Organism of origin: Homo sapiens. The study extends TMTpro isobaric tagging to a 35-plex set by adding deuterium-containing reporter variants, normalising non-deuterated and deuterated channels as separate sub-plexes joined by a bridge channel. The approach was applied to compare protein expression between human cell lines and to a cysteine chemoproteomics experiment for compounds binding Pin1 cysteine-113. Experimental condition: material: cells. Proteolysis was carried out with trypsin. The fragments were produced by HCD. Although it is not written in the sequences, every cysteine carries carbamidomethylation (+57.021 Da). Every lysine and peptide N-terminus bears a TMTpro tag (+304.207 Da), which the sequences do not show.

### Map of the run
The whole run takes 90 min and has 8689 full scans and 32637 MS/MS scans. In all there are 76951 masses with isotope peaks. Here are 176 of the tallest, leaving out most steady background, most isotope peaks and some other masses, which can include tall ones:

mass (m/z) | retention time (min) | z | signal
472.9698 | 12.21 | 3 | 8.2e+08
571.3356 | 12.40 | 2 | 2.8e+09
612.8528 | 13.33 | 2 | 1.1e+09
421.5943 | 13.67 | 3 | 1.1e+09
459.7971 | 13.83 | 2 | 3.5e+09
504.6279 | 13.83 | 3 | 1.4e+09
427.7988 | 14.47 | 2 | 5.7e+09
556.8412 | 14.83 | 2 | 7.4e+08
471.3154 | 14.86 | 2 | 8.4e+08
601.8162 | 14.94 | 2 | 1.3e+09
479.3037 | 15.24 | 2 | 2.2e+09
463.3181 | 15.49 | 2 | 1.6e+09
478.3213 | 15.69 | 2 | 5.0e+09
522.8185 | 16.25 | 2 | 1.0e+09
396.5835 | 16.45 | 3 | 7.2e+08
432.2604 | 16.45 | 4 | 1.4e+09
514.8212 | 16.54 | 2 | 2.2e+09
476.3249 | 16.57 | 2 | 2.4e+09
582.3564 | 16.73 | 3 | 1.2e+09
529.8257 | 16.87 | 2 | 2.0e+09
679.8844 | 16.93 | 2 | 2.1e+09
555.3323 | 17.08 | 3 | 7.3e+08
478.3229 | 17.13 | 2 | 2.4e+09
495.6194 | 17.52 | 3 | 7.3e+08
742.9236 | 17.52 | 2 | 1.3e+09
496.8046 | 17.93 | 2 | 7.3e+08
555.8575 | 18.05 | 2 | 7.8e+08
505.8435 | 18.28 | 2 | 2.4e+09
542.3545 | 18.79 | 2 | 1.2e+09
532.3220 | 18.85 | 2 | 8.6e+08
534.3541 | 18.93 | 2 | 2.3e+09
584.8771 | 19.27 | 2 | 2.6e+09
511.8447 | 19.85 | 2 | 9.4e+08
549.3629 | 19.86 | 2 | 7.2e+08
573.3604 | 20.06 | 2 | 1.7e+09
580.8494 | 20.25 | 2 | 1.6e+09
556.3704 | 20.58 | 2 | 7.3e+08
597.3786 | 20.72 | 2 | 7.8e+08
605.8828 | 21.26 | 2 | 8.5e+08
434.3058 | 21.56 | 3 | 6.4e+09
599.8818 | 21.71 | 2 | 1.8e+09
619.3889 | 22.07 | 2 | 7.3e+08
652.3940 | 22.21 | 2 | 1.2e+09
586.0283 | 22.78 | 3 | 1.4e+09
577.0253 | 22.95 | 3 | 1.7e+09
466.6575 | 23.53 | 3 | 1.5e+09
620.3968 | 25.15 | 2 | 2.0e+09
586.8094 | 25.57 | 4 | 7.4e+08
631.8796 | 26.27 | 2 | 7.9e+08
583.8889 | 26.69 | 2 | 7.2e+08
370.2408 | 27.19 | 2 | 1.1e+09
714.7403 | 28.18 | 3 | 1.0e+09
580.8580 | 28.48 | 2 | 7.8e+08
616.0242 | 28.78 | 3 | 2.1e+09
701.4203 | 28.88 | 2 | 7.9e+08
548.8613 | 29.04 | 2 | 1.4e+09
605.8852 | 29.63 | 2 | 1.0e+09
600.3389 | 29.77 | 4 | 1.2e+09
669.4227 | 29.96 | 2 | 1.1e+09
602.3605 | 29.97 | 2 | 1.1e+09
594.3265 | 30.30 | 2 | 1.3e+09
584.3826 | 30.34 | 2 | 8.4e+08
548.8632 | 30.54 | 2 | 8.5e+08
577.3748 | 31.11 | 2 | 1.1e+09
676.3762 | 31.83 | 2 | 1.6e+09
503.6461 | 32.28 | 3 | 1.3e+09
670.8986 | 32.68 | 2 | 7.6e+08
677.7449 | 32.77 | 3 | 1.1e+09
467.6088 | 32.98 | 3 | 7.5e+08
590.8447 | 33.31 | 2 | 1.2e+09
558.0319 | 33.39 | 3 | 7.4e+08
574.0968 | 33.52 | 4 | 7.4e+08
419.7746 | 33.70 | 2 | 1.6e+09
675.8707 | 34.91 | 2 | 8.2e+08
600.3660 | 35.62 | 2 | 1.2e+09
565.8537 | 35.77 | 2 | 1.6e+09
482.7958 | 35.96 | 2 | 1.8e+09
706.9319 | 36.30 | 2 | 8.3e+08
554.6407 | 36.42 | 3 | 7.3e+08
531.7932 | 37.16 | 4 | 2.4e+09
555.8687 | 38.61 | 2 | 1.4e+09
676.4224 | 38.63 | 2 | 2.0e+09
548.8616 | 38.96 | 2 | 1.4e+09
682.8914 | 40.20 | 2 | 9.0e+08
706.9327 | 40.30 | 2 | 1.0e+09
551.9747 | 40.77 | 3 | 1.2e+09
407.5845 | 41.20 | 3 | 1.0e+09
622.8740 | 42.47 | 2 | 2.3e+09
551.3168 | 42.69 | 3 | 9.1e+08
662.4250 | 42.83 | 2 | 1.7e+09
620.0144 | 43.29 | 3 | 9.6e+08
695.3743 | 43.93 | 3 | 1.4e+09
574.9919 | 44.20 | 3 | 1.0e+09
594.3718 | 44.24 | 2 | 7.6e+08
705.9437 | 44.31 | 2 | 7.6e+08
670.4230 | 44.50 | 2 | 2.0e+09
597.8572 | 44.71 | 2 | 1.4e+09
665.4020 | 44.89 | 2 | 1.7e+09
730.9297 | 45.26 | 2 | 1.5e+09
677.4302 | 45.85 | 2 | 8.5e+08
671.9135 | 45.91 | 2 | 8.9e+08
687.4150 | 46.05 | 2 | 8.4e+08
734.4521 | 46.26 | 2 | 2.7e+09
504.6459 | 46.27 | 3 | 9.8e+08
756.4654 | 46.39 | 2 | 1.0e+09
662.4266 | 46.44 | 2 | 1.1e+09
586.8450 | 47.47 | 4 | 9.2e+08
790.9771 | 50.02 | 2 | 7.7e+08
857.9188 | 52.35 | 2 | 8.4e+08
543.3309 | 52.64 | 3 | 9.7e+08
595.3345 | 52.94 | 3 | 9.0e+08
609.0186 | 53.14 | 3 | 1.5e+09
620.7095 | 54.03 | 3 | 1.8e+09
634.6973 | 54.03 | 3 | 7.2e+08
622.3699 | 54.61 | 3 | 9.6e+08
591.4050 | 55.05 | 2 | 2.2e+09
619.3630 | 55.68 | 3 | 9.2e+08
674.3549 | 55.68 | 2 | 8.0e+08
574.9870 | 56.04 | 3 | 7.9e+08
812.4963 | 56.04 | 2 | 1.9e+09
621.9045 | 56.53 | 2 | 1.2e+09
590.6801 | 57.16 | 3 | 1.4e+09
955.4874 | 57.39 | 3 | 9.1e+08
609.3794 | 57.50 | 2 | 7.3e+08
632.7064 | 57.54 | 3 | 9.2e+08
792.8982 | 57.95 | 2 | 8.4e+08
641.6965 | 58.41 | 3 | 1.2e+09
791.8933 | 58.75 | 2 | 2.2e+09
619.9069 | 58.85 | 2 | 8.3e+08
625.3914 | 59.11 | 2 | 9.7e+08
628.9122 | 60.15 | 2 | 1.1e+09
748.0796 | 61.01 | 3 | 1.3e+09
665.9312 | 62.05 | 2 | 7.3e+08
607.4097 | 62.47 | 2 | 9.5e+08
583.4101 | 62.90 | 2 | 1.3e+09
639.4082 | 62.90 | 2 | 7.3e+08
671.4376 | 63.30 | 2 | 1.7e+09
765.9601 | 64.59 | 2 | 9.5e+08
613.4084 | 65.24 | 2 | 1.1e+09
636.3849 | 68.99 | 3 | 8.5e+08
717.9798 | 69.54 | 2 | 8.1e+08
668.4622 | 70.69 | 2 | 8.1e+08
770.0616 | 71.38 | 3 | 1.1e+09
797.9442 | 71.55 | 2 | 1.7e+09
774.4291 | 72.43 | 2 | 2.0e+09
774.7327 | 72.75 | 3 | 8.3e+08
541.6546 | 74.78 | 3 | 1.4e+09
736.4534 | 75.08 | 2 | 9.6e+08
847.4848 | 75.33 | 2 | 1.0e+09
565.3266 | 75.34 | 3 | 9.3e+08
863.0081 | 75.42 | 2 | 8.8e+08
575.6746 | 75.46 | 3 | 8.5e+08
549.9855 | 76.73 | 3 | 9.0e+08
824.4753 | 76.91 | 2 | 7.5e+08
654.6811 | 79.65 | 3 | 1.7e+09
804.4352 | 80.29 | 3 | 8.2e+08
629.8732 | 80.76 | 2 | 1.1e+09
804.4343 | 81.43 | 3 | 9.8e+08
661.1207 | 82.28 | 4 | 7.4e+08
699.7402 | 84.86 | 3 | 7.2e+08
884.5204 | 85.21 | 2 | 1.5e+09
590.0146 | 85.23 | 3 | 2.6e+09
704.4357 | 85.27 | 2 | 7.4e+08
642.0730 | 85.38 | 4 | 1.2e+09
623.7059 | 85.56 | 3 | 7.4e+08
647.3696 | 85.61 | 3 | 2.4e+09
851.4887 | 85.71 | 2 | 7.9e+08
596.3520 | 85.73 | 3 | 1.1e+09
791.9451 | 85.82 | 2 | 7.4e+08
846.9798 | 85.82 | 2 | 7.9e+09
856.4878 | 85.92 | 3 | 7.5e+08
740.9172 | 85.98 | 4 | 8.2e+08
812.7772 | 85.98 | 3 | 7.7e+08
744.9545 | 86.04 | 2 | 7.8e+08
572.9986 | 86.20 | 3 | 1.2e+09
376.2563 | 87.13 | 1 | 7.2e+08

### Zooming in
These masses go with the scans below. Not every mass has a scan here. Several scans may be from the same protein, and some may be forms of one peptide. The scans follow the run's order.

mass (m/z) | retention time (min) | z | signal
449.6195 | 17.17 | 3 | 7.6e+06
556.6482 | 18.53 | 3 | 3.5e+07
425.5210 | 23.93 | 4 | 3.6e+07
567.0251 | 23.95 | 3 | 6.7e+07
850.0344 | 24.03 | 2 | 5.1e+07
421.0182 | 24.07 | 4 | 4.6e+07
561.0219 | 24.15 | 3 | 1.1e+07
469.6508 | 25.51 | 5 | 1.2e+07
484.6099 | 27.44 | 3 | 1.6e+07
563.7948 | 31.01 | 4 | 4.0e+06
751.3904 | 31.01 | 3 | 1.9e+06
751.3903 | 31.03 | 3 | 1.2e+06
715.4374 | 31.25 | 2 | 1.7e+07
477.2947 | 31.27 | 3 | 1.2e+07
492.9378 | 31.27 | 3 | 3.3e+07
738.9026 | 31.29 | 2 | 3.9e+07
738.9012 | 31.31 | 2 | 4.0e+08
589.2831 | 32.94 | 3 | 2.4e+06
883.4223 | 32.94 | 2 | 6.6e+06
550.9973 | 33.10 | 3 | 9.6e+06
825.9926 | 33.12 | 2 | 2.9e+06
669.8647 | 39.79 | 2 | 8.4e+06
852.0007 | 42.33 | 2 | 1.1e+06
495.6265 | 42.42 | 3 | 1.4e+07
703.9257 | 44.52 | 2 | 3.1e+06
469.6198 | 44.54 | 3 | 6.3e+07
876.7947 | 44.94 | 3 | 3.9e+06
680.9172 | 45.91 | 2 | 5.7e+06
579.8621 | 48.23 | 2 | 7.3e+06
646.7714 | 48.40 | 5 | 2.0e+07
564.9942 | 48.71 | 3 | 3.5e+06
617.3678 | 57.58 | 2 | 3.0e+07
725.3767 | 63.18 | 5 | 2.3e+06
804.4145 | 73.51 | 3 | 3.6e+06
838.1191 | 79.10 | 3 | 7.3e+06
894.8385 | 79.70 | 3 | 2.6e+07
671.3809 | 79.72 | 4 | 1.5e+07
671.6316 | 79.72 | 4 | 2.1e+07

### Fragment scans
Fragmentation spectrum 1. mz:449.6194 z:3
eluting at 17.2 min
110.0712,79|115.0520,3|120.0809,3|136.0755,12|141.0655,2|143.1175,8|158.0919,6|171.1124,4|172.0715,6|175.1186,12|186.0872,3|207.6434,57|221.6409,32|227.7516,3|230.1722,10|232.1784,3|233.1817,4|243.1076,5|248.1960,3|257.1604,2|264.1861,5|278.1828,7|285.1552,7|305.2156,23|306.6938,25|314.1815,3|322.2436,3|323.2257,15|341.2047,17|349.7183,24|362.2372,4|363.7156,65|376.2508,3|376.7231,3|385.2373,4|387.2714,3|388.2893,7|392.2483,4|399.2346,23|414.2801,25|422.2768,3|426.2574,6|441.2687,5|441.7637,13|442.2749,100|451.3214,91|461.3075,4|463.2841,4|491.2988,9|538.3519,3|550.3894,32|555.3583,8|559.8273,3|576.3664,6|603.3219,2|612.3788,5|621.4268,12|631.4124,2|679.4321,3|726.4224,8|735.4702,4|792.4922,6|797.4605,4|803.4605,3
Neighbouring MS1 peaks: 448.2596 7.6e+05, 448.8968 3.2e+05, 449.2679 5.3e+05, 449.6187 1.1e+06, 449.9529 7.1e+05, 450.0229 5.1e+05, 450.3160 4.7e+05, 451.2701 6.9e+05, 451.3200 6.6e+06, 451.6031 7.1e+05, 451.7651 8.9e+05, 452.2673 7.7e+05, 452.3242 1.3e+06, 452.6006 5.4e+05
Ions assigned:
451.3214,y1 +K
550.3894,y2 +V
621.4268,y3 +A
735.4702,y4 +N
792.4922,y5 +G
442.2749,b1 +H
221.6409,b1(2+)
555.3583,b2 +L
278.1828,b2(2+)
612.3788,b3 +G
306.6938,b3(2+)
726.4224,b4 +N
363.7156,b4(2+)
797.4605,b5 +A
399.2346,b5(2+)
414.2801,a1
143.1175,internal-LG-CO
158.0919,internal-NA-CO
171.1124,internal-LG
172.0715,internal-GN
186.0872,internal-NA
243.1076,internal-GNA
285.1552,internal-LGN
110.0712,imm H
305.2156,intact tag
Rank 1: HLGNAVK
Conf.: 99%
Source protein: tRNA (guanine(27)-N(2))-dimethyltransferase (TRMT1L, Q7Z2T5)

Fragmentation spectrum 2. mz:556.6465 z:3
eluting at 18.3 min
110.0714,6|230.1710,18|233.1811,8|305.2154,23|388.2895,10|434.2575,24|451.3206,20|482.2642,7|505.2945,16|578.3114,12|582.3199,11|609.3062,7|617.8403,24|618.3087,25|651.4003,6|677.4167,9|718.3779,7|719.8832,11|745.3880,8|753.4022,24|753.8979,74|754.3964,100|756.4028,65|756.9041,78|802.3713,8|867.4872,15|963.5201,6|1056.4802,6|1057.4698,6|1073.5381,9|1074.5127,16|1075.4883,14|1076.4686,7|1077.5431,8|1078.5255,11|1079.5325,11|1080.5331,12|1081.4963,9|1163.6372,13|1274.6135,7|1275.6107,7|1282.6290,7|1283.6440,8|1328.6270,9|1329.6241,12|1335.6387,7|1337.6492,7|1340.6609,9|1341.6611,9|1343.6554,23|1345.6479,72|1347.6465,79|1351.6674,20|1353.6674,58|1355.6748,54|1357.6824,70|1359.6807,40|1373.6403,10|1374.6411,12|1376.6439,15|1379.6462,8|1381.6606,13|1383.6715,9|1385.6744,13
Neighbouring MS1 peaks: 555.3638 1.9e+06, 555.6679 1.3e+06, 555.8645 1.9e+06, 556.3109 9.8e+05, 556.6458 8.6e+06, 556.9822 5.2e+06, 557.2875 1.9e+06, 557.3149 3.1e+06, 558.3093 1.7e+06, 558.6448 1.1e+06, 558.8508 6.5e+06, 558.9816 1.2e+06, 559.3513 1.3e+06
Ions assigned: no assignments
Rank 1: no confident match

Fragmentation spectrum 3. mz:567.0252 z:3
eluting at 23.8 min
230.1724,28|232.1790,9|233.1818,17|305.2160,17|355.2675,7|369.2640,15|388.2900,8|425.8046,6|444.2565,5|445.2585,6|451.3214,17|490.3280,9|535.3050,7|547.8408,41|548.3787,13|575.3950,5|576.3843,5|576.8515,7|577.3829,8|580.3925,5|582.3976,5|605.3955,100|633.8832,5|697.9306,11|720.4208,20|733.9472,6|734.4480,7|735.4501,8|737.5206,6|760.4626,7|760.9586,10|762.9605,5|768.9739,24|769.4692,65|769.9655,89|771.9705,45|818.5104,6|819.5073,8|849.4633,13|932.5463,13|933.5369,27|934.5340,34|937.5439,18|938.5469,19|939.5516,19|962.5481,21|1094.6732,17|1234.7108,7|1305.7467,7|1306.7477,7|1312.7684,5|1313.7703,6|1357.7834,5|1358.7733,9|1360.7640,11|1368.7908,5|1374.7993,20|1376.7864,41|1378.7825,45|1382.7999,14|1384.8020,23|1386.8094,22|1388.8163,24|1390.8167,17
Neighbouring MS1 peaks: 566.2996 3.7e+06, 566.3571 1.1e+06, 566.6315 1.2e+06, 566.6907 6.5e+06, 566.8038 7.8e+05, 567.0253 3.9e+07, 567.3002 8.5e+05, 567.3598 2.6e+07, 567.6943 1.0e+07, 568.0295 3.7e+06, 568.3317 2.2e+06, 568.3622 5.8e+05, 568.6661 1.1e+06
Ions assigned:
451.3214,y1 +K
548.3787,y2 +P
605.3955,y3 +G
720.4208,y4 +D
849.4633,y5 +E
962.5481,y6 +L
737.5206,b1 +K
369.2640,b1(2+)
425.8046,b2(2+) +L
490.3280,b3(2+) +E
1094.6732,b4 +D
547.8408,b4(2+)
305.2160,intact tag
Rank 1: KLEDGPK
Conf.: 99%
Source protein: Elongation factor 1-alpha 1 (EEF1A1, P68104) (or a close relative)

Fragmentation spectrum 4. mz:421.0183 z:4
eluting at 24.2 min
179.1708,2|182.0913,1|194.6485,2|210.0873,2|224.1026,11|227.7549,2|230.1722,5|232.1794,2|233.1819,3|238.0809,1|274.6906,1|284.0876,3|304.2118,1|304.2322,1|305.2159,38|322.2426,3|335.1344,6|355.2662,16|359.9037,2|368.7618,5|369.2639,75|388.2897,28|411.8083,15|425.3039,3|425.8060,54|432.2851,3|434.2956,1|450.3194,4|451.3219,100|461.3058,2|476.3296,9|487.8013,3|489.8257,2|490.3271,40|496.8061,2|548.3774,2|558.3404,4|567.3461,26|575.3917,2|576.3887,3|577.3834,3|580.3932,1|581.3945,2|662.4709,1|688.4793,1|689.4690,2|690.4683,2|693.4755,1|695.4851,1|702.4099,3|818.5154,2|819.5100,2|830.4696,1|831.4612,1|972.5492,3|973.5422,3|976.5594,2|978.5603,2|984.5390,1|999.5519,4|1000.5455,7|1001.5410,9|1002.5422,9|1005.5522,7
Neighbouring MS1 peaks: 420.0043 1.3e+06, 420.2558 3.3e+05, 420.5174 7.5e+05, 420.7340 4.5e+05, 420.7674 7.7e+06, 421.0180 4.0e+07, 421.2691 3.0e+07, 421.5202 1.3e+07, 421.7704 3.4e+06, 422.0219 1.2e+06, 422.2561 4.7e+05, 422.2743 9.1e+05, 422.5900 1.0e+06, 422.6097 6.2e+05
Relative to scan 3, this peptide measures about 18.01 Da lighter. Shared peaks include scan 3's b1(2+), b2(2+), b3(2+), y1 and y2. Shifted by that mass: that scan's y4 to 702.4099, y5 to 831.4612.
Ions assigned:
451.3219,y1 +K
548.3774,y2 +P
274.6906,y2(2+)
702.4099,y4 +D(-h2o)G
831.4612,y5 +E
369.2639,b1(2+) +K
425.8060,b2(2+) +L
490.3271,b3(2+) +E
567.3461,b5(2+) +D(-h2o)G
434.2956,y1-NH3
558.3404,b5-H2O(2+)
284.0876,internal-ED(-h2o)G
305.2159,intact tag
Rank 1: KLED(-h2o)GPK
Conf.: 85%
Source protein: Elongation factor 1-alpha 1 (EEF1A1, P68104) (or a close relative)

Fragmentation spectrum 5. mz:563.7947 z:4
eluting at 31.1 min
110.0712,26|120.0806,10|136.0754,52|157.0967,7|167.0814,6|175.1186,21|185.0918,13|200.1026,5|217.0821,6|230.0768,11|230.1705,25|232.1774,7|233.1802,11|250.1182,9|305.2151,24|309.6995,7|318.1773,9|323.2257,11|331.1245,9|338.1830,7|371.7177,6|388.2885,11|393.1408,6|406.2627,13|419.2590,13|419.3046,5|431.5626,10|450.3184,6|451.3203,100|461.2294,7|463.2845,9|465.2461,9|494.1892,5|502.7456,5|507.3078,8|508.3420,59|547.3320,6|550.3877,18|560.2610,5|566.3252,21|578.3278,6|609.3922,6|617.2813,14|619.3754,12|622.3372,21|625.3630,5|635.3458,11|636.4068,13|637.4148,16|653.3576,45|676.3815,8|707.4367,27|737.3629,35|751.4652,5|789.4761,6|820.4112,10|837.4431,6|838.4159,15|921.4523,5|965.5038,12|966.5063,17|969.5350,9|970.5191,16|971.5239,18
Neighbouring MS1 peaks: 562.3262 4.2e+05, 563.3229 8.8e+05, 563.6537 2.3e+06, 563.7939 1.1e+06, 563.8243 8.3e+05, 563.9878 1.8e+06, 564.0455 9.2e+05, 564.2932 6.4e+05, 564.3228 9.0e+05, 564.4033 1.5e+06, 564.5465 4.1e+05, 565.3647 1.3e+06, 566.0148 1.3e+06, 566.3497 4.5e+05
Ions assigned:
451.3203,y1 +K
508.3420,y2 +G
636.4068,y3 +Q
707.4367,y4 +A
406.2627,b1 +T
507.3078,b2 +T
622.3372,b3 +D
737.3629,b4 +D
838.4159,b5 +T
619.3754,y3-NH3
921.4523,b6-H2O
331.1245,internal-TDN
393.1408,internal-DNY
494.1892,internal-TDNY
136.0754,imm Y
305.2151,intact tag
Rank 1: TTDDTTTDNYIAQGK
Conf.: 99%
Source protein: tRNA (guanine(27)-N(2))-dimethyltransferase (TRMT1L, Q7Z2T5)

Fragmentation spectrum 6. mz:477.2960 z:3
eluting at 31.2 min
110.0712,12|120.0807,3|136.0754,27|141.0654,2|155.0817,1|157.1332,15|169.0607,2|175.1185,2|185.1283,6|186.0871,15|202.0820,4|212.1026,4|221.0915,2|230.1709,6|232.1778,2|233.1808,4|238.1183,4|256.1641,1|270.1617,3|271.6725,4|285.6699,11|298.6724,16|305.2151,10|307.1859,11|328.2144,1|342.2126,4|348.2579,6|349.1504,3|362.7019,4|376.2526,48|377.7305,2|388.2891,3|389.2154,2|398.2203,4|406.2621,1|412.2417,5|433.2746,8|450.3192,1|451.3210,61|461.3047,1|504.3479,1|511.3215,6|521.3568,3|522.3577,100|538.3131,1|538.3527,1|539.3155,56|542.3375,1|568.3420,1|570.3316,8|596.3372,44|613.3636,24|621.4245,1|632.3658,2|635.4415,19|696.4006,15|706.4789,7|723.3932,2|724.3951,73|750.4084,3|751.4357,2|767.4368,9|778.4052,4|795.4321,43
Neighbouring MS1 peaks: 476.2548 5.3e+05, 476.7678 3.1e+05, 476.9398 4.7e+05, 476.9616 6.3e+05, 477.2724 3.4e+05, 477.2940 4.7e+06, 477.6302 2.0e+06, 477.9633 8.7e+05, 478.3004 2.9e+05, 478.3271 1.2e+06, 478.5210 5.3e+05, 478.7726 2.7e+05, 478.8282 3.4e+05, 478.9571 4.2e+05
Ions assigned:
451.3210,y1 +K
522.3577,y2 +A
635.4415,y3 +L
706.4789,y4 +A
376.2526,b1 +A
539.3155,b2 +Y
596.3372,b3 +G
724.3951,b4 +Q
795.4321,b5 +A
504.3479,y2-H2O
778.4052,b5-NH3
348.2579,a1
511.3215,a2
568.3420,a3
696.4006,a4
767.4368,a5
157.1332,internal-AL-CO
185.1283,internal-AL
186.0871,internal-GQ
221.0915,internal-YG
256.1641,internal-ALA
349.1504,internal-YGQ
136.0754,imm Y
305.2151,intact tag
Rank 1: AYGQALAK
Conf.: 99%
Source protein: Transketolase (TKT, P29401)

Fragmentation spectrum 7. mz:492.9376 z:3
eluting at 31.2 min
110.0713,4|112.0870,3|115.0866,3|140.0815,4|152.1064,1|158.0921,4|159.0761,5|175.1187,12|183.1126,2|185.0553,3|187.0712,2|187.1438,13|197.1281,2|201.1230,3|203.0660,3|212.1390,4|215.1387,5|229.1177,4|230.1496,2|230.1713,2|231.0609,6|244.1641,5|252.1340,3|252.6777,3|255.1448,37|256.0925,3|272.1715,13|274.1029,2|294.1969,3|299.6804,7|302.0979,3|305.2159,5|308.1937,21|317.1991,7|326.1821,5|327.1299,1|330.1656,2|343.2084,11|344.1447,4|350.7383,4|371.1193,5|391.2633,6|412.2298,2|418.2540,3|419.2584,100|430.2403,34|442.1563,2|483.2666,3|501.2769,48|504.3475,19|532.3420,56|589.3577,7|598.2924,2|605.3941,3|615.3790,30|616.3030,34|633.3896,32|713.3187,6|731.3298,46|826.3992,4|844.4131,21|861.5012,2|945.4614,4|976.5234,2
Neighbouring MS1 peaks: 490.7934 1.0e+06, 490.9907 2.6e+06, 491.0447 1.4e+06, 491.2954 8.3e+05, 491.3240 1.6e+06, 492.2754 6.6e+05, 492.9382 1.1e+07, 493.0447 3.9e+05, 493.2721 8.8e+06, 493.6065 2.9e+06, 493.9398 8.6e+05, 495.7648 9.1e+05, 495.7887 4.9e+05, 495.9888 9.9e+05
Ions assigned:
175.1187,y1 +R
272.1715,y2 +P
343.2084,y3 +A
430.2403,y4 +S
501.2769,y5 +A
616.3030,y6 +D
731.3298,y7 +D
844.4131,y8 +L
945.4614,y9 +T
419.2584,b1 +N
532.3420,b2 +I
633.3896,b3 +T
861.5012,b5 +LD
976.5234,b6 +D
158.0921,y1-NH3
255.1448,y2-NH3
326.1821,y3-NH3
412.2298,y4-H2O
483.2666,y5-H2O
598.2924,y6-H2O
713.3187,y7-H2O
826.3992,y8-H2O
615.3790,b3-H2O
391.2633,a1
504.3475,a2
605.3941,a3
159.0761,internal-AS
187.0712,internal-DA
187.1438,internal-IT-CO
197.1281,internal-IT-H2O
201.1230,internal-LD-CO
203.0660,internal-DD-CO
215.1387,internal-IT
229.1177,internal-LD
231.0609,internal-DD
256.0925,internal-DAS-H2O
274.1029,internal-DAS
302.0979,internal-DDA
330.1656,internal-TLD
344.1447,internal-LDD
112.0870,imm R-NH3
305.2159,intact tag
Rank 1: NITLDDASAPR
Conf.: 99%
Source protein: Cold shock domain-containing protein E1 (CSDE1, O75534)

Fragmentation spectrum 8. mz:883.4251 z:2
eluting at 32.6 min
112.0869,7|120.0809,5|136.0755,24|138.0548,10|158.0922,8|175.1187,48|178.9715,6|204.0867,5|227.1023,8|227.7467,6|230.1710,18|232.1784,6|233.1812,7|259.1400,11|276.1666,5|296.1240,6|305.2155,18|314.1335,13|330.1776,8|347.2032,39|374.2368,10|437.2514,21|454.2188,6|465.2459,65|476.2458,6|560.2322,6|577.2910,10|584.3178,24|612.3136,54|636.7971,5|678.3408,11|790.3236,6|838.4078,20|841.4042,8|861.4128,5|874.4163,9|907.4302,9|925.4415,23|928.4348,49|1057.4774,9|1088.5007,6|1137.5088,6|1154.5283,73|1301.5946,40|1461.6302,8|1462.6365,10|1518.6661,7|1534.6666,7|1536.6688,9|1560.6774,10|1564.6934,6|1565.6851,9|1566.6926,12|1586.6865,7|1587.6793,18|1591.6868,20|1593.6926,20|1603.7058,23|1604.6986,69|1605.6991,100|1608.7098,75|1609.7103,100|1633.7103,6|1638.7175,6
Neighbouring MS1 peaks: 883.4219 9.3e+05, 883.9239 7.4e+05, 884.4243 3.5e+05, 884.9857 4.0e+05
Ions assigned:
175.1187,y1 +R
276.1666,y2 +T
347.2032,y3 +A
476.2458,y4 +E
577.2910,y5 +T
678.3408,y6 +T
841.4042,y7 +Y
928.4348,y8 +S
1057.4774,y9 +E
1154.5283,y10 +P
1301.5946,y11 +F
465.2459,b1 +C
612.3136,b2 +F
838.4078,b4 +PE
925.4415,b5 +S
1088.5007,b6 +Y
158.0922,y1-NH3
259.1400,y2-NH3
330.1776,y3-NH3
1137.5088,y10-NH3
907.4302,b5-H2O
437.2514,a1
584.3178,a2
874.4163,precursor-H2O(2+)
227.1023,internal-PE
296.1240,internal-PES-H2O
314.1335,internal-PES
112.0869,imm R-NH3
120.0809,imm F
136.0755,imm Y
305.2155,intact tag
Rank 1: CFPESYTTEATR
Conf.: 99%
Source protein: Bleomycin hydrolase (BLMH, Q13867)

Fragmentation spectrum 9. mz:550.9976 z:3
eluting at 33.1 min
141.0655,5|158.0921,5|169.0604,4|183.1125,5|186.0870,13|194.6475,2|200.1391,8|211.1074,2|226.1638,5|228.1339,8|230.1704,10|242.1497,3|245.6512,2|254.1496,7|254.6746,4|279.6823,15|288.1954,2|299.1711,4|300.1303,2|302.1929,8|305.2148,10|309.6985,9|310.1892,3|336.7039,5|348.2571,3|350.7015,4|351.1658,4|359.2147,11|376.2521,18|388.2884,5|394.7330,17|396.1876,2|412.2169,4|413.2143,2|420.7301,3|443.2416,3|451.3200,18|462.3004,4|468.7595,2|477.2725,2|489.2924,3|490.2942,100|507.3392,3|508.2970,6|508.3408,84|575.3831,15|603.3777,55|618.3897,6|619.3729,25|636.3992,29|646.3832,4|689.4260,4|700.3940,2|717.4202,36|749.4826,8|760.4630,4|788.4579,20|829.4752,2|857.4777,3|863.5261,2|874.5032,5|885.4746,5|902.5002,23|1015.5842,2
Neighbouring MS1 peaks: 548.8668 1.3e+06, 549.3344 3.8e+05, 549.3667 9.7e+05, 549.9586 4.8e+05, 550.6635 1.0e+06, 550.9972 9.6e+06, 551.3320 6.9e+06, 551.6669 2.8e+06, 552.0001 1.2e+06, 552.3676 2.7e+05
Ions assigned:
451.3200,y1 +K
226.1638,y1(2+)
508.3408,y2 +G
254.6746,y2(2+)
636.3992,y3 +Q
749.4826,y4 +L
863.5261,y5 +N
376.2521,b1 +A
490.2942,b2 +N
603.3777,b3 +I
717.4202,b4 +N
788.4579,b5 +A
902.5002,b6 +N
1015.5842,b7 +L
618.3897,y3-H2O
619.3729,y3-NH3
310.1892,y3-NH3(2+)
700.3940,b4-NH3
885.4746,b6-NH3
348.2571,a1
462.3004,a2
575.3831,a3
689.4260,a4
760.4630,a5
874.5032,a6
158.0921,internal-NA-CO
186.0870,internal-NA
200.1391,internal-NI-CO
228.1339,internal-NI
242.1497,internal-LQ
299.1711,internal-INA
300.1303,internal-NAN
413.2143,internal-NINA
305.2148,intact tag
Rank 1: ANINANLQGK
Conf.: 99%
Source protein: RPA-related protein RADX (RADX, Q6NSI4)

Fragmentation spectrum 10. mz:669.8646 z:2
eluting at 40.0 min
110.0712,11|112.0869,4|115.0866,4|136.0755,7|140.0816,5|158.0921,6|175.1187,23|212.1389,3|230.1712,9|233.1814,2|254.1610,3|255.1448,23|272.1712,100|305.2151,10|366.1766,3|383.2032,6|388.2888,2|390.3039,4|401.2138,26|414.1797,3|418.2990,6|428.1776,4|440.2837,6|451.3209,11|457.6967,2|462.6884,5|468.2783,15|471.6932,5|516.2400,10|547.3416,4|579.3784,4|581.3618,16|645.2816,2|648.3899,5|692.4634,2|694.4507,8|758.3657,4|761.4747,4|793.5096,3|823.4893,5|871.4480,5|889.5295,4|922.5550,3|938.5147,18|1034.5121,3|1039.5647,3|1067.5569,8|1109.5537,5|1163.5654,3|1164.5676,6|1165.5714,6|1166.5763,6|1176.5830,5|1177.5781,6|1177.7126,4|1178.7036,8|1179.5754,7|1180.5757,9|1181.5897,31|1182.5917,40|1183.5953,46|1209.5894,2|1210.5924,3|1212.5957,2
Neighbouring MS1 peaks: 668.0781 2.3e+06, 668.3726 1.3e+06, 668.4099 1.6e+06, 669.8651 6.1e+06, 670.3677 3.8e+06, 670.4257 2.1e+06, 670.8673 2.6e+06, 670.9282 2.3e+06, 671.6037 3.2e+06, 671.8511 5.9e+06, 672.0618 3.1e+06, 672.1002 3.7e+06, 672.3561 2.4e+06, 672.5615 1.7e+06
Ions assigned:
175.1187,y1 +R
272.1712,y2 +P
401.2138,y3 +E
516.2400,y4 +D
645.2816,y5 +E
758.3657,y6 +L
871.4480,y7 +L
468.2783,b1 +Y
581.3618,b2 +L
694.4507,b3 +L
823.4893,b4 +E
938.5147,b5 +D
1067.5569,b6 +E
158.0921,y1-NH3
254.1610,y2-H2O
255.1448,y2-NH3
383.2032,y3-H2O
440.2837,a1
1039.5647,a6
112.0869,imm R-NH3
136.0755,imm Y
305.2151,intact tag
Rank 1: YLLEDEPR
Conf.: 99%
Source protein: RPA-related protein RADX (RADX, Q6NSI4)

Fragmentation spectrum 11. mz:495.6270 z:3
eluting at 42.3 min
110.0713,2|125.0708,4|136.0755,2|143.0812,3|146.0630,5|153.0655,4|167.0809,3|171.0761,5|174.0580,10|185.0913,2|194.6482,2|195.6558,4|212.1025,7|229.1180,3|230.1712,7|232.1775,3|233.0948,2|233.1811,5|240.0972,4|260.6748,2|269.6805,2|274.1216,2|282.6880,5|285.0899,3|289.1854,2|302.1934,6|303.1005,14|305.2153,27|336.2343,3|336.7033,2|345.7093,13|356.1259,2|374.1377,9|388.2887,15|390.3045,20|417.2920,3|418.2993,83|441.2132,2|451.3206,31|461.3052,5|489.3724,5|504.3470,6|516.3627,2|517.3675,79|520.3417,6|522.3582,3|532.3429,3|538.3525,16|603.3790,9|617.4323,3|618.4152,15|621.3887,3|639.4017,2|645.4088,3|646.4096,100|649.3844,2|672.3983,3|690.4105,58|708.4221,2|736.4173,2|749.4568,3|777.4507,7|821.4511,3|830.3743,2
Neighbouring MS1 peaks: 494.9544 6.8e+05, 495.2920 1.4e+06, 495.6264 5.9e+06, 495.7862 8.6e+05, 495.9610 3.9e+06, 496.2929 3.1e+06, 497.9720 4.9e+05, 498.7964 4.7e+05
Ions assigned:
451.3206,y1 +K
538.3525,y2 +S
269.6805,y2(2+)
621.3887,y3 +T(-h2o)
708.4221,y4 +S
418.2993,b1 +I
517.3675,b2 +V
646.4096,b3 +E
777.4507,b4 +M
520.3417,y2-H2O
260.6748,y2-H2O(2+)
603.3790,y3-H2O
302.1934,y3-H2O(2+)
690.4105,y4-H2O
345.7093,y4-H2O(2+)
821.4511,y5-H2O
390.3045,a1
489.3724,a2
618.4152,a3
749.4568,a4
143.0812,internal-ST(-h2o)-CO
153.0655,internal-ST(-h2o)-H2O
171.0761,internal-ST(-h2o)
229.1180,internal-VE
305.2153,intact tag
Rank 1: IVEMST(-h2o)SK
Conf.: 55%
Other possibilities: IVEMS(-h2o)TSK, probability 30%
Source protein: Eukaryotic translation initiation factor 5A-1 (EIF5A, P63241) (or a close relative)

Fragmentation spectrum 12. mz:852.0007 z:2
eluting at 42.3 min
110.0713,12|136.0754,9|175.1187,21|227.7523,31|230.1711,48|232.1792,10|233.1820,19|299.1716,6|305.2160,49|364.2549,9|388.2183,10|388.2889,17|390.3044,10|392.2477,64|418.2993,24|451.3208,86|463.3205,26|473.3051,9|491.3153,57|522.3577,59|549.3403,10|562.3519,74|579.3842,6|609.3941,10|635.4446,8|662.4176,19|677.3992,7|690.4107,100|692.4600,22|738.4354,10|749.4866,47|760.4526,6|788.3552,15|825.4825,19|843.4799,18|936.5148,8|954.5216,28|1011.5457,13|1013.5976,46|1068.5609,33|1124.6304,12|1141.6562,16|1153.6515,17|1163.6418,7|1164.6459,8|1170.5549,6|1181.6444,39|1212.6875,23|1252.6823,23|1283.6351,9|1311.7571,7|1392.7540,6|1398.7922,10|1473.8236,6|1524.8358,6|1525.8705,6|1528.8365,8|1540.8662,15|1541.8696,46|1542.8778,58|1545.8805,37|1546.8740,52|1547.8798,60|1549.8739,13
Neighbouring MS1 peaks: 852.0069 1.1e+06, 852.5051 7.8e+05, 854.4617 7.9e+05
Ions assigned:
451.3208,y1 +K
522.3577,y2 +A
635.4446,y3 +I
692.4600,y4 +G
749.4866,y5 +G
1013.5976,y7 +YT
1141.6562,y8 +Q
1212.6875,y9 +A
1311.7571,y10 +V
392.2477,b1 +S
491.3153,b2 +V
562.3519,b3 +A
690.4107,b4 +Q
954.5216,b6 +YT
1011.5457,b7 +G
1068.5609,b8 +G
1181.6444,b9 +I
1252.6823,b10 +A
1124.6304,y8-NH3
473.3051,b2-H2O
936.5148,b6-H2O
1163.6418,b9-H2O
364.2549,a1
463.3205,a2
662.4176,a4
1153.6515,a9
843.4799,precursor-NH3(2+)
299.1716,internal-VAQ
136.0754,imm Y
305.2160,intact tag
1164.6459,b9-H2O isotope
Rank 1: SVAQYTGGIAK
Conf.: 99%
Source protein: Mitochondrial-processing peptidase subunit alpha (PMPCA, Q10713)

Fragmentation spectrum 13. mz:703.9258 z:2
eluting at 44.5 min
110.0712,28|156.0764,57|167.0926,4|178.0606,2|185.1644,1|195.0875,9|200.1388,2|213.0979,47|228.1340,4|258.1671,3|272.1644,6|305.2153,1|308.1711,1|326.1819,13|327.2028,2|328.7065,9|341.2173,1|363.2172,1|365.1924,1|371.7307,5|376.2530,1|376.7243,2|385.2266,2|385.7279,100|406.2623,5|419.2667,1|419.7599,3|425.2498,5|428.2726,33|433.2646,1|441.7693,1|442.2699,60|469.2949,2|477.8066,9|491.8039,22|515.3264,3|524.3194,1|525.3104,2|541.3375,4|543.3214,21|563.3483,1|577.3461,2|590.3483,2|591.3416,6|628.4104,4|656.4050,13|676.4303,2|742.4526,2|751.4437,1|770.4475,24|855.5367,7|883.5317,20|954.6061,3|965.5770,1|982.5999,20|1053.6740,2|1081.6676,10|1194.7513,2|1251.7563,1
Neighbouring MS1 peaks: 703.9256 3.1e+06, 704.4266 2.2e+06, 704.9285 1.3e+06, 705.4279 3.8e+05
Ions assigned:
156.0764,y1 +H
213.0979,y2 +G
326.1819,y3 +I
425.2498,y4 +V
524.3194,y5 +V
751.4437,y7 +NI
406.2623,b1 +T
543.3214,b2 +H
656.4050,b3 +I
770.4475,b4 +N
883.5317,b5 +I
442.2699,b5(2+)
982.5999,b6 +V
491.8039,b6(2+)
1081.6676,b7 +V
541.3375,b7(2+)
1194.7513,b8 +I
195.0875,y2-H2O
308.1711,y3-H2O
525.3104,b2-H2O
433.2646,b5-H2O(2+)
965.5770,b6-NH3
515.3264,a2
628.4104,a3
742.4526,a4
855.5367,a5
954.6061,a6
1053.6740,a7
200.1388,internal-IN-CO
228.1340,internal-IN
327.2028,internal-NIV
341.2173,internal-INI
365.1924,internal-HIN
110.0712,imm H
305.2153,intact tag
Rank 1: THINIVVIGH
Conf.: 99%
Source protein: Elongation factor 1-alpha 1 (EEF1A1, P68104) (or a close relative)

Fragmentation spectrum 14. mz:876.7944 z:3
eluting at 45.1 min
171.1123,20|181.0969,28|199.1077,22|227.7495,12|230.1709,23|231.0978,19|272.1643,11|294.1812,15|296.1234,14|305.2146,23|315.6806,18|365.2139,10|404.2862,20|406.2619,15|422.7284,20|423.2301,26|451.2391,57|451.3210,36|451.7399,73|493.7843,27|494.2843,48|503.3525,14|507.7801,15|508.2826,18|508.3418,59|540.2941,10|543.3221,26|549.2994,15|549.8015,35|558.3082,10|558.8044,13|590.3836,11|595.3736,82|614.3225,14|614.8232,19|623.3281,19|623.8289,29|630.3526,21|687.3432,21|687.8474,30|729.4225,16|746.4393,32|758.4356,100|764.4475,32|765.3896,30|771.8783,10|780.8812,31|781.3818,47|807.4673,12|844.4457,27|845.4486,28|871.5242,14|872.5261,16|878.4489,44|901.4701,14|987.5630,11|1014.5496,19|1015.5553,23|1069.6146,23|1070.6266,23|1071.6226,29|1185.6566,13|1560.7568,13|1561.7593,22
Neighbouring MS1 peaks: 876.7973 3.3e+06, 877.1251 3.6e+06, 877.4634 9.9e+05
Ions assigned:
451.3210,y1 +K
508.3418,y2 +G
595.3736,y3 +S
758.4356,y4 +Y
871.5242,y5 +I
1069.6146,y7 +PT
406.2619,b1 +T
543.3221,b2 +H
272.1643,b2(2+)
630.3526,b3 +S
315.6806,b3(2+)
729.4225,b4 +V
365.2139,b4(2+)
844.4457,b5 +N(deam)
422.7284,b5(2+)
901.4701,b6 +G
451.2391,b6(2+)
1014.5496,b7 +I
507.7801,b7(2+)
558.3082,b8(2+) +T
687.3432,b10(2+) +EE
549.2994,b8-H2O(2+)
171.1123,internal-GI
181.0969,internal-PT-H2O
199.1077,internal-PT
231.0978,internal-TE
305.2146,intact tag
508.2826,b7(2+) isotope
558.8044,b8(2+) isotope
687.8474,b10(2+) isotope
845.4486,b5 isotope
872.5261,y5 isotope
1015.5553,b7 isotope
1070.6266,y7 isotope
1071.6226,y7 2nd isotope
Rank 1: THSVN(deam)GITEEADPTIYSGK
Conf.: 99%
Source protein: Cold shock domain-containing protein E1 (CSDE1, O75534)

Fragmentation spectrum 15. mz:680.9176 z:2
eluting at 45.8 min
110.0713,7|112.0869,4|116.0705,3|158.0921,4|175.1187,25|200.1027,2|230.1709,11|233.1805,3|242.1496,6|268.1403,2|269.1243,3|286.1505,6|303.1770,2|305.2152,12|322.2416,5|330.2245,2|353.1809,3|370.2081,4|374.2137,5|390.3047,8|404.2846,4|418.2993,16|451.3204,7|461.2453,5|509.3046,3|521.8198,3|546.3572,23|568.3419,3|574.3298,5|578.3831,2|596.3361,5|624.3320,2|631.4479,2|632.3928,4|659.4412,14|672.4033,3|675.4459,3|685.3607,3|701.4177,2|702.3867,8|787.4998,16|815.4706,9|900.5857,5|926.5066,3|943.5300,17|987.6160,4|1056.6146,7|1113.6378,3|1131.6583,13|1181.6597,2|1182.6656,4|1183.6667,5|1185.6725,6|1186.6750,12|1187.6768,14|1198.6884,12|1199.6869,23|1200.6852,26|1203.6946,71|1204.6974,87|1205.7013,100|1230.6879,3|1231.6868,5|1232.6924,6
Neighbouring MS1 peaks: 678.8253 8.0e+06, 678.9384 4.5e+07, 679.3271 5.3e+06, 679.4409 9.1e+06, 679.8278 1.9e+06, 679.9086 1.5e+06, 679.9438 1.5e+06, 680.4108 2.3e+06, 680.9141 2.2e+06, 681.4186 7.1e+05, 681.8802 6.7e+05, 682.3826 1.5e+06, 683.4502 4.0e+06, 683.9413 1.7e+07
Ions assigned:
175.1187,y1 +R
303.1770,y2 +Q
374.2137,y3 +A
461.2453,y4 +S
574.3298,y5 +L
702.3867,y6 +Q
815.4706,y7 +I
943.5300,y8 +Q
418.2993,b1 +L
546.3572,b2 +Q
659.4412,b3 +I
787.4998,b4 +Q
900.5857,b5 +L
987.6160,b6 +S
158.0921,y1-NH3
286.1505,y2-NH3
685.3607,y6-NH3
926.5066,y8-NH3
390.3047,a1
631.4479,a3
672.4033,precursor-NH3(2+)
370.2081,internal-QIQ
112.0869,imm R-NH3
305.2152,intact tag
Rank 1: LQIQLSAQR
Conf.: 99%
Source protein: Protein LRATD2 (LRATD2, Q96KN1)

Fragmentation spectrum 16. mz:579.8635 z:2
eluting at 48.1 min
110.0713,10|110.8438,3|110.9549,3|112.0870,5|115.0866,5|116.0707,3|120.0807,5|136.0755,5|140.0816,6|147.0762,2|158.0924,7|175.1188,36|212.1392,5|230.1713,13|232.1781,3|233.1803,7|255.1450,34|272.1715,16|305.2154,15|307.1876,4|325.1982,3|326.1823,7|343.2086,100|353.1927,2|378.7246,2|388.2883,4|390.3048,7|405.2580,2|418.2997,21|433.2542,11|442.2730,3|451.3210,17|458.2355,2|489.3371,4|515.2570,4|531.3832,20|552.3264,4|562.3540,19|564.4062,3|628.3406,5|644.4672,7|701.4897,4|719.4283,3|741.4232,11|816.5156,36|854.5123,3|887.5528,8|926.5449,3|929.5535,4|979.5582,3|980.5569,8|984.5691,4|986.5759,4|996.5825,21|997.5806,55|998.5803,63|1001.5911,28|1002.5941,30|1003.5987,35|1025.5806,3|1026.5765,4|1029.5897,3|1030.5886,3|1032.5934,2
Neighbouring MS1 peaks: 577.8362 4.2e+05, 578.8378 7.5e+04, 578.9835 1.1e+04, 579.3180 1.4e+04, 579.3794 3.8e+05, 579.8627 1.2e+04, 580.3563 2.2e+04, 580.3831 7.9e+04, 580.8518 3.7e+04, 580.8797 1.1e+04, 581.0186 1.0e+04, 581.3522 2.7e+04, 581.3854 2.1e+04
Ions assigned:
175.1188,y1 +R
272.1715,y2 +P
343.2086,y3 +A
458.2355,y4 +D
515.2570,y5 +G
628.3406,y6 +L
741.4232,y7 +L
418.2997,b1 +L
531.3832,b2 +L
644.4672,b3 +L
701.4897,b4 +G
816.5156,b5 +D
887.5528,b6 +A
158.0924,y1-NH3
255.1450,y2-NH3
325.1982,y3-H2O
326.1823,y3-NH3
390.3048,a1
112.0870,imm R-NH3
305.2154,intact tag
Rank 1: LLLGDAPR
Conf.: 99%
Source protein: Zinc finger and BTB domain-containing protein 9 (ZBTB9, Q96C00)

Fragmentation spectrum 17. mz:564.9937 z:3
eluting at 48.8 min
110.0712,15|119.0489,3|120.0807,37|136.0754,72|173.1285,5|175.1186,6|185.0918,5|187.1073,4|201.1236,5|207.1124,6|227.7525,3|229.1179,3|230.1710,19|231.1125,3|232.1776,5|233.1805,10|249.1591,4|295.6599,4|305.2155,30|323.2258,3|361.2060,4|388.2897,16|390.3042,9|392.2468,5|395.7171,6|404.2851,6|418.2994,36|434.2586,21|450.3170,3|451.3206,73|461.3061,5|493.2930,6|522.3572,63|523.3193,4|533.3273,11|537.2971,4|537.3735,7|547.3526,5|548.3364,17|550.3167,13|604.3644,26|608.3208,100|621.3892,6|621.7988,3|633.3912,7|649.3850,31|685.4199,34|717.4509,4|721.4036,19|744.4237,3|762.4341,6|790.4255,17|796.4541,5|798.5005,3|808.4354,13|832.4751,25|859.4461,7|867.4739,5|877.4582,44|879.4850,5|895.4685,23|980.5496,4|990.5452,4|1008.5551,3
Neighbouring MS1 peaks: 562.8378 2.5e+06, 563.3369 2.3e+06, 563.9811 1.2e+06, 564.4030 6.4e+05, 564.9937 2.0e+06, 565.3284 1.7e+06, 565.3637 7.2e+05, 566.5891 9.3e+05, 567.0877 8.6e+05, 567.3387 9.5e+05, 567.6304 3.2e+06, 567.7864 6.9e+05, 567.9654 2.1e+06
Ions assigned:
451.3206,y1 +K
522.3572,y2 +A
685.4199,y3 +Y
798.5005,y4 +L
392.2468,b1 +S
493.2930,b2 +T
608.3208,b3 +D
721.4036,b4 +I
808.4354,b5 +S
895.4685,b6 +S
1008.5551,b7 +L
790.4255,b5-H2O
877.4582,b6-H2O
990.5452,b7-H2O
867.4739,a6
173.1285,internal-IS-CO
201.1236,internal-IS
229.1179,internal-DI
136.0754,imm Y
305.2155,intact tag
Rank 1: STDISSLYAK
Conf.: 99%
Source protein: tRNA (guanine(27)-N(2))-dimethyltransferase (TRMT1L, Q7Z2T5)

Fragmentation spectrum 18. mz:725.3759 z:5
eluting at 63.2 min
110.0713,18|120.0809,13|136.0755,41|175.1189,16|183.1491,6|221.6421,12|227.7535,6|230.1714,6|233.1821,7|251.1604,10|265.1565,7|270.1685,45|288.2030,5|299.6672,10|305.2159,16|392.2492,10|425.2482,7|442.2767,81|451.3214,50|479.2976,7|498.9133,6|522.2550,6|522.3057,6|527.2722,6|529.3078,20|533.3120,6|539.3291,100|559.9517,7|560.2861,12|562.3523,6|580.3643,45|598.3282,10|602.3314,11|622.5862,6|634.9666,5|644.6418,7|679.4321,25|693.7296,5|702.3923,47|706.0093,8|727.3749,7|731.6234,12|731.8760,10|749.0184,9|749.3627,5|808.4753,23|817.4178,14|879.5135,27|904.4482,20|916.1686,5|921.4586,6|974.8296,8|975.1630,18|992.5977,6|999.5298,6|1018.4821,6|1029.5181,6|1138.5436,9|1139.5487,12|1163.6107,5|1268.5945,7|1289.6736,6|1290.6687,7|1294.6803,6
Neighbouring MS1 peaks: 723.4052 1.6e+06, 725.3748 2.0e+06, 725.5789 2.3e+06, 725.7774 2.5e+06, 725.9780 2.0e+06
Ions assigned:
175.1189,y1 +R
442.2767,y4 +PLG
221.6421,y4(2+)
539.3291,y5 +P
270.1685,y5(2+)
702.3923,y6 +Y
817.4178,y7 +D
904.4482,y8 +S
1138.5436,y10 +SF
392.2492,b1 +S
425.2482,y4-NH3
522.3057,y5-NH3
120.0809,imm F
136.0755,imm Y
305.2159,intact tag
1139.5487,y10 isotope
Rank 1: SGDAAIVDMVPGKPM(ox)CVESFSDYPPLGR with an M+3 precursor
Conf.: 45%
Other possibilities: SGDAAIVDM(ox)VPGKPMCVESFSDYPPLGR with an M+3 precursor, probability 30%; SGDAAIVDMVP(ox)GKPMCVESFSDYPPLGR with an M+3 precursor, probability 10%
Source protein: Elongation factor 1-alpha 1 (EEF1A1, P68104) (or a close relative)

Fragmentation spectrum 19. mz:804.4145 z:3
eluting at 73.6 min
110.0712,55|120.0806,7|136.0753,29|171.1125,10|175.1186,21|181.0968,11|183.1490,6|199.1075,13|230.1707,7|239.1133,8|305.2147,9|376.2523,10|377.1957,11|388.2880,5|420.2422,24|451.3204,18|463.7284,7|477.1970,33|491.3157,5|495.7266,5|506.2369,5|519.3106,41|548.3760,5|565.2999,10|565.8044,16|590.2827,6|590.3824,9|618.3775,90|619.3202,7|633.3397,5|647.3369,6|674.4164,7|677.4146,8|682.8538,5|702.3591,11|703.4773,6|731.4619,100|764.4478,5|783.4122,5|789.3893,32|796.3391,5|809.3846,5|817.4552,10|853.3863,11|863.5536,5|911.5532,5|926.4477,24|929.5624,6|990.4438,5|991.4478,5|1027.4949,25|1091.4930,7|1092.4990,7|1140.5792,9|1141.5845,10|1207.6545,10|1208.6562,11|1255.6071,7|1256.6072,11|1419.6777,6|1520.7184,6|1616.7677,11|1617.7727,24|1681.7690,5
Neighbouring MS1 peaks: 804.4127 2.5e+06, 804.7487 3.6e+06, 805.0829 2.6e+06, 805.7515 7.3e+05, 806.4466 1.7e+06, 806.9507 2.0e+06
Ions assigned:
175.1186,y1 +R
377.1957,y3 +AM
506.2369,y4 +E
619.3202,y5 +L
853.3863,y7 +SM(ox)
990.4438,y8 +H
495.7266,y8(2+)
1091.4930,y9 +T
420.2422,b1 +D
519.3106,b2 +V
618.3775,b3 +V
731.4619,b4 +L
929.5624,b6 +PT
1207.6545,b8 +YD
702.3591,y6-CH4SO
789.3893,y7-CH4SO
926.4477,y8-CH4SO
463.7284,y8-CH4SO(2+)
1027.4949,y9-CH4SO
1140.5792,y10-CH4SO
1255.6071,y11-CH4SO
1616.7677,y14-CH4SO
911.5532,b6-H2O
491.3157,a2
590.3824,a3
171.1125,internal-PT-CO
181.0968,internal-PT-H2O
199.1075,internal-PT
239.1133,internal-TH
477.1970,internal-PTYD
590.2827,internal-PTYDI
110.0712,imm H
136.0753,imm Y
305.2147,intact tag
991.4478,y8 isotope
1092.4990,y9 isotope
1141.5845,y10-CH4SO isotope
1208.6562,b8 isotope
1256.6072,y11-CH4SO isotope
Rank 1: DVVLPTYDITHSM(ox)LEAMR
Conf.: 99%
Source protein: Protein O-glucosyltransferase 3 (POGLUT3, Q7Z4H8)

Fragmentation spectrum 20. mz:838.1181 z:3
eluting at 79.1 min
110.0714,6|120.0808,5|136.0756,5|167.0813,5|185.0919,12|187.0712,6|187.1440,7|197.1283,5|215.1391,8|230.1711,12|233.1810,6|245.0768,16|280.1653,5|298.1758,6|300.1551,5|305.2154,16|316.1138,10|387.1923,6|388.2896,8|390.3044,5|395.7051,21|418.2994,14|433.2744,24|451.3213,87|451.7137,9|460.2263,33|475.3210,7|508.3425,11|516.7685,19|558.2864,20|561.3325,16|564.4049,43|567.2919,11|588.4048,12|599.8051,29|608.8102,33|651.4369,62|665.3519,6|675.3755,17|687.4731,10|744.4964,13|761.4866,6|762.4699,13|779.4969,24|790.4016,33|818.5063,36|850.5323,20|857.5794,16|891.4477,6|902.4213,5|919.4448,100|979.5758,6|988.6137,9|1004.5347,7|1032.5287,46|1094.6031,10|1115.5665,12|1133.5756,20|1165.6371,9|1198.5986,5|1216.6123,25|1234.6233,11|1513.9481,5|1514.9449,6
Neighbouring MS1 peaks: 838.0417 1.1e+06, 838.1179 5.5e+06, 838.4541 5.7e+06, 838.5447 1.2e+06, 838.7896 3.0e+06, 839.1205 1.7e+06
Ions assigned:
451.3213,y1 +K
564.4049,y2 +L
651.4369,y3 +S
779.4969,y4 +Q
850.5323,y5 +A
979.5758,y6 +E
1094.6031,y7 +D
1165.6371,y8 +A
433.2744,b1 +Q
561.3325,b2 +Q
675.3755,b3 +N
790.4016,b4 +D
919.4448,b5 +E
1032.5287,b6 +L
1133.5756,b7 +T
1234.6233,b8 +T
761.4866,y4-H2O
762.4699,y4-NH3
902.4213,b5-NH3
1115.5665,b7-H2O
1216.6123,b8-H2O
891.4477,a5
1004.5347,a6
187.0712,internal-AD
187.1440,internal-LT-CO
197.1283,internal-LT-H2O
215.1391,internal-LT
245.0768,internal-DE
300.1551,internal-LAD
316.1138,internal-ADE
305.2154,intact tag
Rank 1: QQNDELTTLADEAQSLK
Conf.: 99%
Source protein: Protein Hook homolog 3 (HOOK3, Q86VS8)

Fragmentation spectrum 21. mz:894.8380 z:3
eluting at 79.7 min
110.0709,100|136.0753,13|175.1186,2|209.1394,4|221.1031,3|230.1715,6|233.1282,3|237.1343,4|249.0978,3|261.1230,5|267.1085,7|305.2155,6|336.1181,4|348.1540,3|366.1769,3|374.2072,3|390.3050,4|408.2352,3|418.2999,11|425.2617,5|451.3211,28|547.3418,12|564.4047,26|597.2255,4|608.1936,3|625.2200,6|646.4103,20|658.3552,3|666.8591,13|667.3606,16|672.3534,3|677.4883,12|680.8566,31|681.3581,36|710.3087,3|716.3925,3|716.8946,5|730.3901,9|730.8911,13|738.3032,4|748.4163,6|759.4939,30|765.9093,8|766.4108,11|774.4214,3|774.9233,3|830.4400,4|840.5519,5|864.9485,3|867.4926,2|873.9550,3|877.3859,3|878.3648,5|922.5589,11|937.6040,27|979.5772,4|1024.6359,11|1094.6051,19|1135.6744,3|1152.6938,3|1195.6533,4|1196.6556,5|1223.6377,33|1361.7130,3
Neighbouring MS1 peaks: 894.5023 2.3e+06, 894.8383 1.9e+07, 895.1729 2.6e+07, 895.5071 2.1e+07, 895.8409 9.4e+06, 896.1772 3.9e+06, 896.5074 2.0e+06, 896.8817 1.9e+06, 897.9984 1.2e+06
Ions assigned:
451.3211,y1 +K
564.4047,y2 +L
677.4883,y3 +I
840.5519,y4 +Y
937.6040,y5 +P
1024.6359,y6 +S
1152.6938,y7 +Q
418.2999,b1 +I
547.3418,b2 +E
646.4103,b3 +V
759.4939,b4 +L
922.5589,b5 +Y
979.5772,b6 +G
1094.6051,b7 +D
1223.6377,b8 +E
680.8566,b9(2+) +H
730.3901,b10(2+) +V
765.9093,b11(2+) +A
1135.6744,y7-NH3
864.9485,b13-NH3(2+)
390.3050,a1
1195.6533,a8
209.1394,internal-HV-CO
233.1282,internal-PY-CO
237.1343,internal-HV
249.0978,internal-EH-H2O
261.1230,internal-PY
267.1085,internal-EH
336.1181,internal-YGD
348.1540,internal-SPY
366.1769,internal-EHV
374.2072,internal-PYI
110.0709,imm H
136.0753,imm Y
305.2155,intact tag
681.3581,b9(2+) isotope
730.8911,b10(2+) isotope
766.4108,b11(2+) isotope
1196.6556,a8 isotope
Rank 1: IEVLYGDEHVAQSPYILK
Conf.: 99%
Source protein: Protein O-glucosyltransferase 3 (POGLUT3, Q7Z4H8)

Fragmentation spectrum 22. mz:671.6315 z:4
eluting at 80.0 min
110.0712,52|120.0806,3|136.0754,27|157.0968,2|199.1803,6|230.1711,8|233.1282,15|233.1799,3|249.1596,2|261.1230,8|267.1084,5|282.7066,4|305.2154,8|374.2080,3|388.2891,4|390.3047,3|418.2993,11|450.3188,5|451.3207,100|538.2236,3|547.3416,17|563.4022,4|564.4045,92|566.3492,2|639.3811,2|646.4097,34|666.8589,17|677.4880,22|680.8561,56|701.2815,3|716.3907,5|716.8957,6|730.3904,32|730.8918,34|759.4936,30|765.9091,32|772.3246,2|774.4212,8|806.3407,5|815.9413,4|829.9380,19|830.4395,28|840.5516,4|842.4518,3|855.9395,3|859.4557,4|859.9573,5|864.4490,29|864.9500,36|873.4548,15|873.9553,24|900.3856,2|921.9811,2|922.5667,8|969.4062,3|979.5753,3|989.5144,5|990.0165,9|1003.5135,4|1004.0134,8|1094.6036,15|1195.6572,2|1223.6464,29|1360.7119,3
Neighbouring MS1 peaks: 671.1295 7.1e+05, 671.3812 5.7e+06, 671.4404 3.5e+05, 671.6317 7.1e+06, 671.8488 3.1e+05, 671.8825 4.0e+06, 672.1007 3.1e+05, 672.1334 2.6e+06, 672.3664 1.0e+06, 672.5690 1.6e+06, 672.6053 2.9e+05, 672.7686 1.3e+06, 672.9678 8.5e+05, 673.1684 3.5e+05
Ions assigned:
451.3207,y1 +K
564.4045,y2 +L
282.7066,y2(2+)
677.4880,y3 +I
840.5516,y4 +Y
418.2993,b1 +I
547.3416,b2 +E
646.4097,b3 +V
759.4936,b4 +L
979.5753,b6 +YG
1094.6036,b7 +D
1223.6464,b8 +E
1360.7119,b9 +H
680.8561,b9(2+)
730.3904,b10(2+) +V
765.9091,b11(2+) +A
829.9380,b12(2+) +Q
873.4548,b13(2+) +S
921.9811,b14(2+) +P
1003.5135,b15(2+) +Y
864.4490,b13-H2O(2+)
864.9500,b13-NH3(2+)
390.3047,a1
1195.6572,a8
233.1282,internal-PY-CO
261.1230,internal-PY
267.1084,internal-EH
374.2080,internal-PYI
110.0712,imm H
136.0754,imm Y
305.2154,intact tag
730.8918,b10(2+) isotope
830.4395,b12(2+) isotope
873.9553,b13(2+) isotope
1004.0134,b15(2+) isotope
Rank 1: IEVLYGDEHVAQSPYILK with an M+1 precursor
Conf.: 99%
Source protein: Protein O-glucosyltransferase 3 (POGLUT3, Q7Z4H8)

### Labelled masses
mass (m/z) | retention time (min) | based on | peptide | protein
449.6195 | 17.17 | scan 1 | HLGNAVK | TRMT1L
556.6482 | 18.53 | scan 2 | unassigned | -
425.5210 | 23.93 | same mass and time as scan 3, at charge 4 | KLEDGPK | EEF1A1 (or a close relative)
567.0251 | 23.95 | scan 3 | KLEDGPK | EEF1A1 (or a close relative)
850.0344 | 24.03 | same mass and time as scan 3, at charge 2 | KLEDGPK | EEF1A1 (or a close relative)
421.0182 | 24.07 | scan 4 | KLED(-h2o)GPK | EEF1A1 (or a close relative)
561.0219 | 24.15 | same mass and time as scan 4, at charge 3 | KLED(-h2o)GPK | EEF1A1 (or a close relative)
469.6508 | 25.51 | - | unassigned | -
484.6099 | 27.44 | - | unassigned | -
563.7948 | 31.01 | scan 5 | TTDDTTTDNYIAQGK | TRMT1L
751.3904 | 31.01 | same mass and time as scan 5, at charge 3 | TTDDTTTDNYIAQGK | TRMT1L
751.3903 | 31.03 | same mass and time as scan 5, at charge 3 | TTDDTTTDNYIAQGK | TRMT1L
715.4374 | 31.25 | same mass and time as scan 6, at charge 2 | AYGQALAK | TKT
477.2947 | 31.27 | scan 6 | AYGQALAK | TKT
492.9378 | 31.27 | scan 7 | NITLDDASAPR | CSDE1
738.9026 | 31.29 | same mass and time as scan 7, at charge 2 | NITLDDASAPR | CSDE1
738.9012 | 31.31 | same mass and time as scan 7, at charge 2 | NITLDDASAPR | CSDE1
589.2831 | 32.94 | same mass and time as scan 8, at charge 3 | CFPESYTTEATR | BLMH
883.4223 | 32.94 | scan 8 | CFPESYTTEATR | BLMH
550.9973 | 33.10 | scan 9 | ANINANLQGK | RADX
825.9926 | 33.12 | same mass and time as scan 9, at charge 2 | ANINANLQGK | RADX
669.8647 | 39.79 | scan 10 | YLLEDEPR | RADX
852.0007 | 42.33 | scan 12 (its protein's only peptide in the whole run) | SVAQYTGGIAK | PMPCA (rests on one peptide)
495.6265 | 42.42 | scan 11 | IVEMST(-h2o)SK (site uncertain) | EIF5A (or a close relative)
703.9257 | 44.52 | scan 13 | THINIVVIGH | EEF1A1 (or a close relative)
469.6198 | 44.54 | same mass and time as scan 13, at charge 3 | THINIVVIGH | EEF1A1 (or a close relative)
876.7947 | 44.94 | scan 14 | THSVN(deam)GITEEADPTIYSGK | CSDE1
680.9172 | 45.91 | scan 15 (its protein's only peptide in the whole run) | LQIQLSAQR | LRATD2 (rests on one peptide)
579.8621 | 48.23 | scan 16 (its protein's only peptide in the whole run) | LLLGDAPR | ZBTB9 (rests on one peptide)
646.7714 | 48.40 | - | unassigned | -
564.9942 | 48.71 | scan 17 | STDISSLYAK | TRMT1L
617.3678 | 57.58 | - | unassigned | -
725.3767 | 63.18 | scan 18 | SGDAAIVDMVPGKPM(ox)CVESFSDYPPLGR with an M+3 precursor (site uncertain) | EEF1A1 (or a close relative)
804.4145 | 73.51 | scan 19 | DVVLPTYDITHSM(ox)LEAMR | POGLUT3
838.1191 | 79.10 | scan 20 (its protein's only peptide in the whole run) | QQNDELTTLADEAQSLK | HOOK3 (rests on one peptide)
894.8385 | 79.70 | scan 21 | IEVLYGDEHVAQSPYILK | POGLUT3
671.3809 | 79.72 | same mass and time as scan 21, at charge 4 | IEVLYGDEHVAQSPYILK | POGLUT3
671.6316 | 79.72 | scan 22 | IEVLYGDEHVAQSPYILK with an M+1 precursor | POGLUT3

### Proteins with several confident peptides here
- Scans 1, 5 and 17: 3 peptides of tRNA (guanine(27)-N(2))-dimethyltransferase (TRMT1L, Q7Z2T5). These scans cover residues 296-302, 399-408 and 595-609 of its 733 residues.
- Scans 3, 4, 13 and 18: 3 peptides of Elongation factor 1-alpha 1 (EEF1A1, P68104). These scans cover residues 6-15, 386-392 and 396-423 of its 462 residues. Each could also come from a close relative.
- Scans 7 and 14: 2 peptides of Cold shock domain-containing protein E1 (CSDE1, O75534). These scans cover residues 582-600 and 759-769 of its 798 residues.
- Scans 9 and 10: 2 peptides of RPA-related protein RADX (RADX, Q6NSI4). These scans cover residues 77-84 and 662-671 of its 855 residues.
- Scans 19, 21 and 22: 2 peptides of Protein O-glucosyltransferase 3 (POGLUT3, Q7Z4H8). These scans cover residues 116-133 and 270-287 of its 507 residues.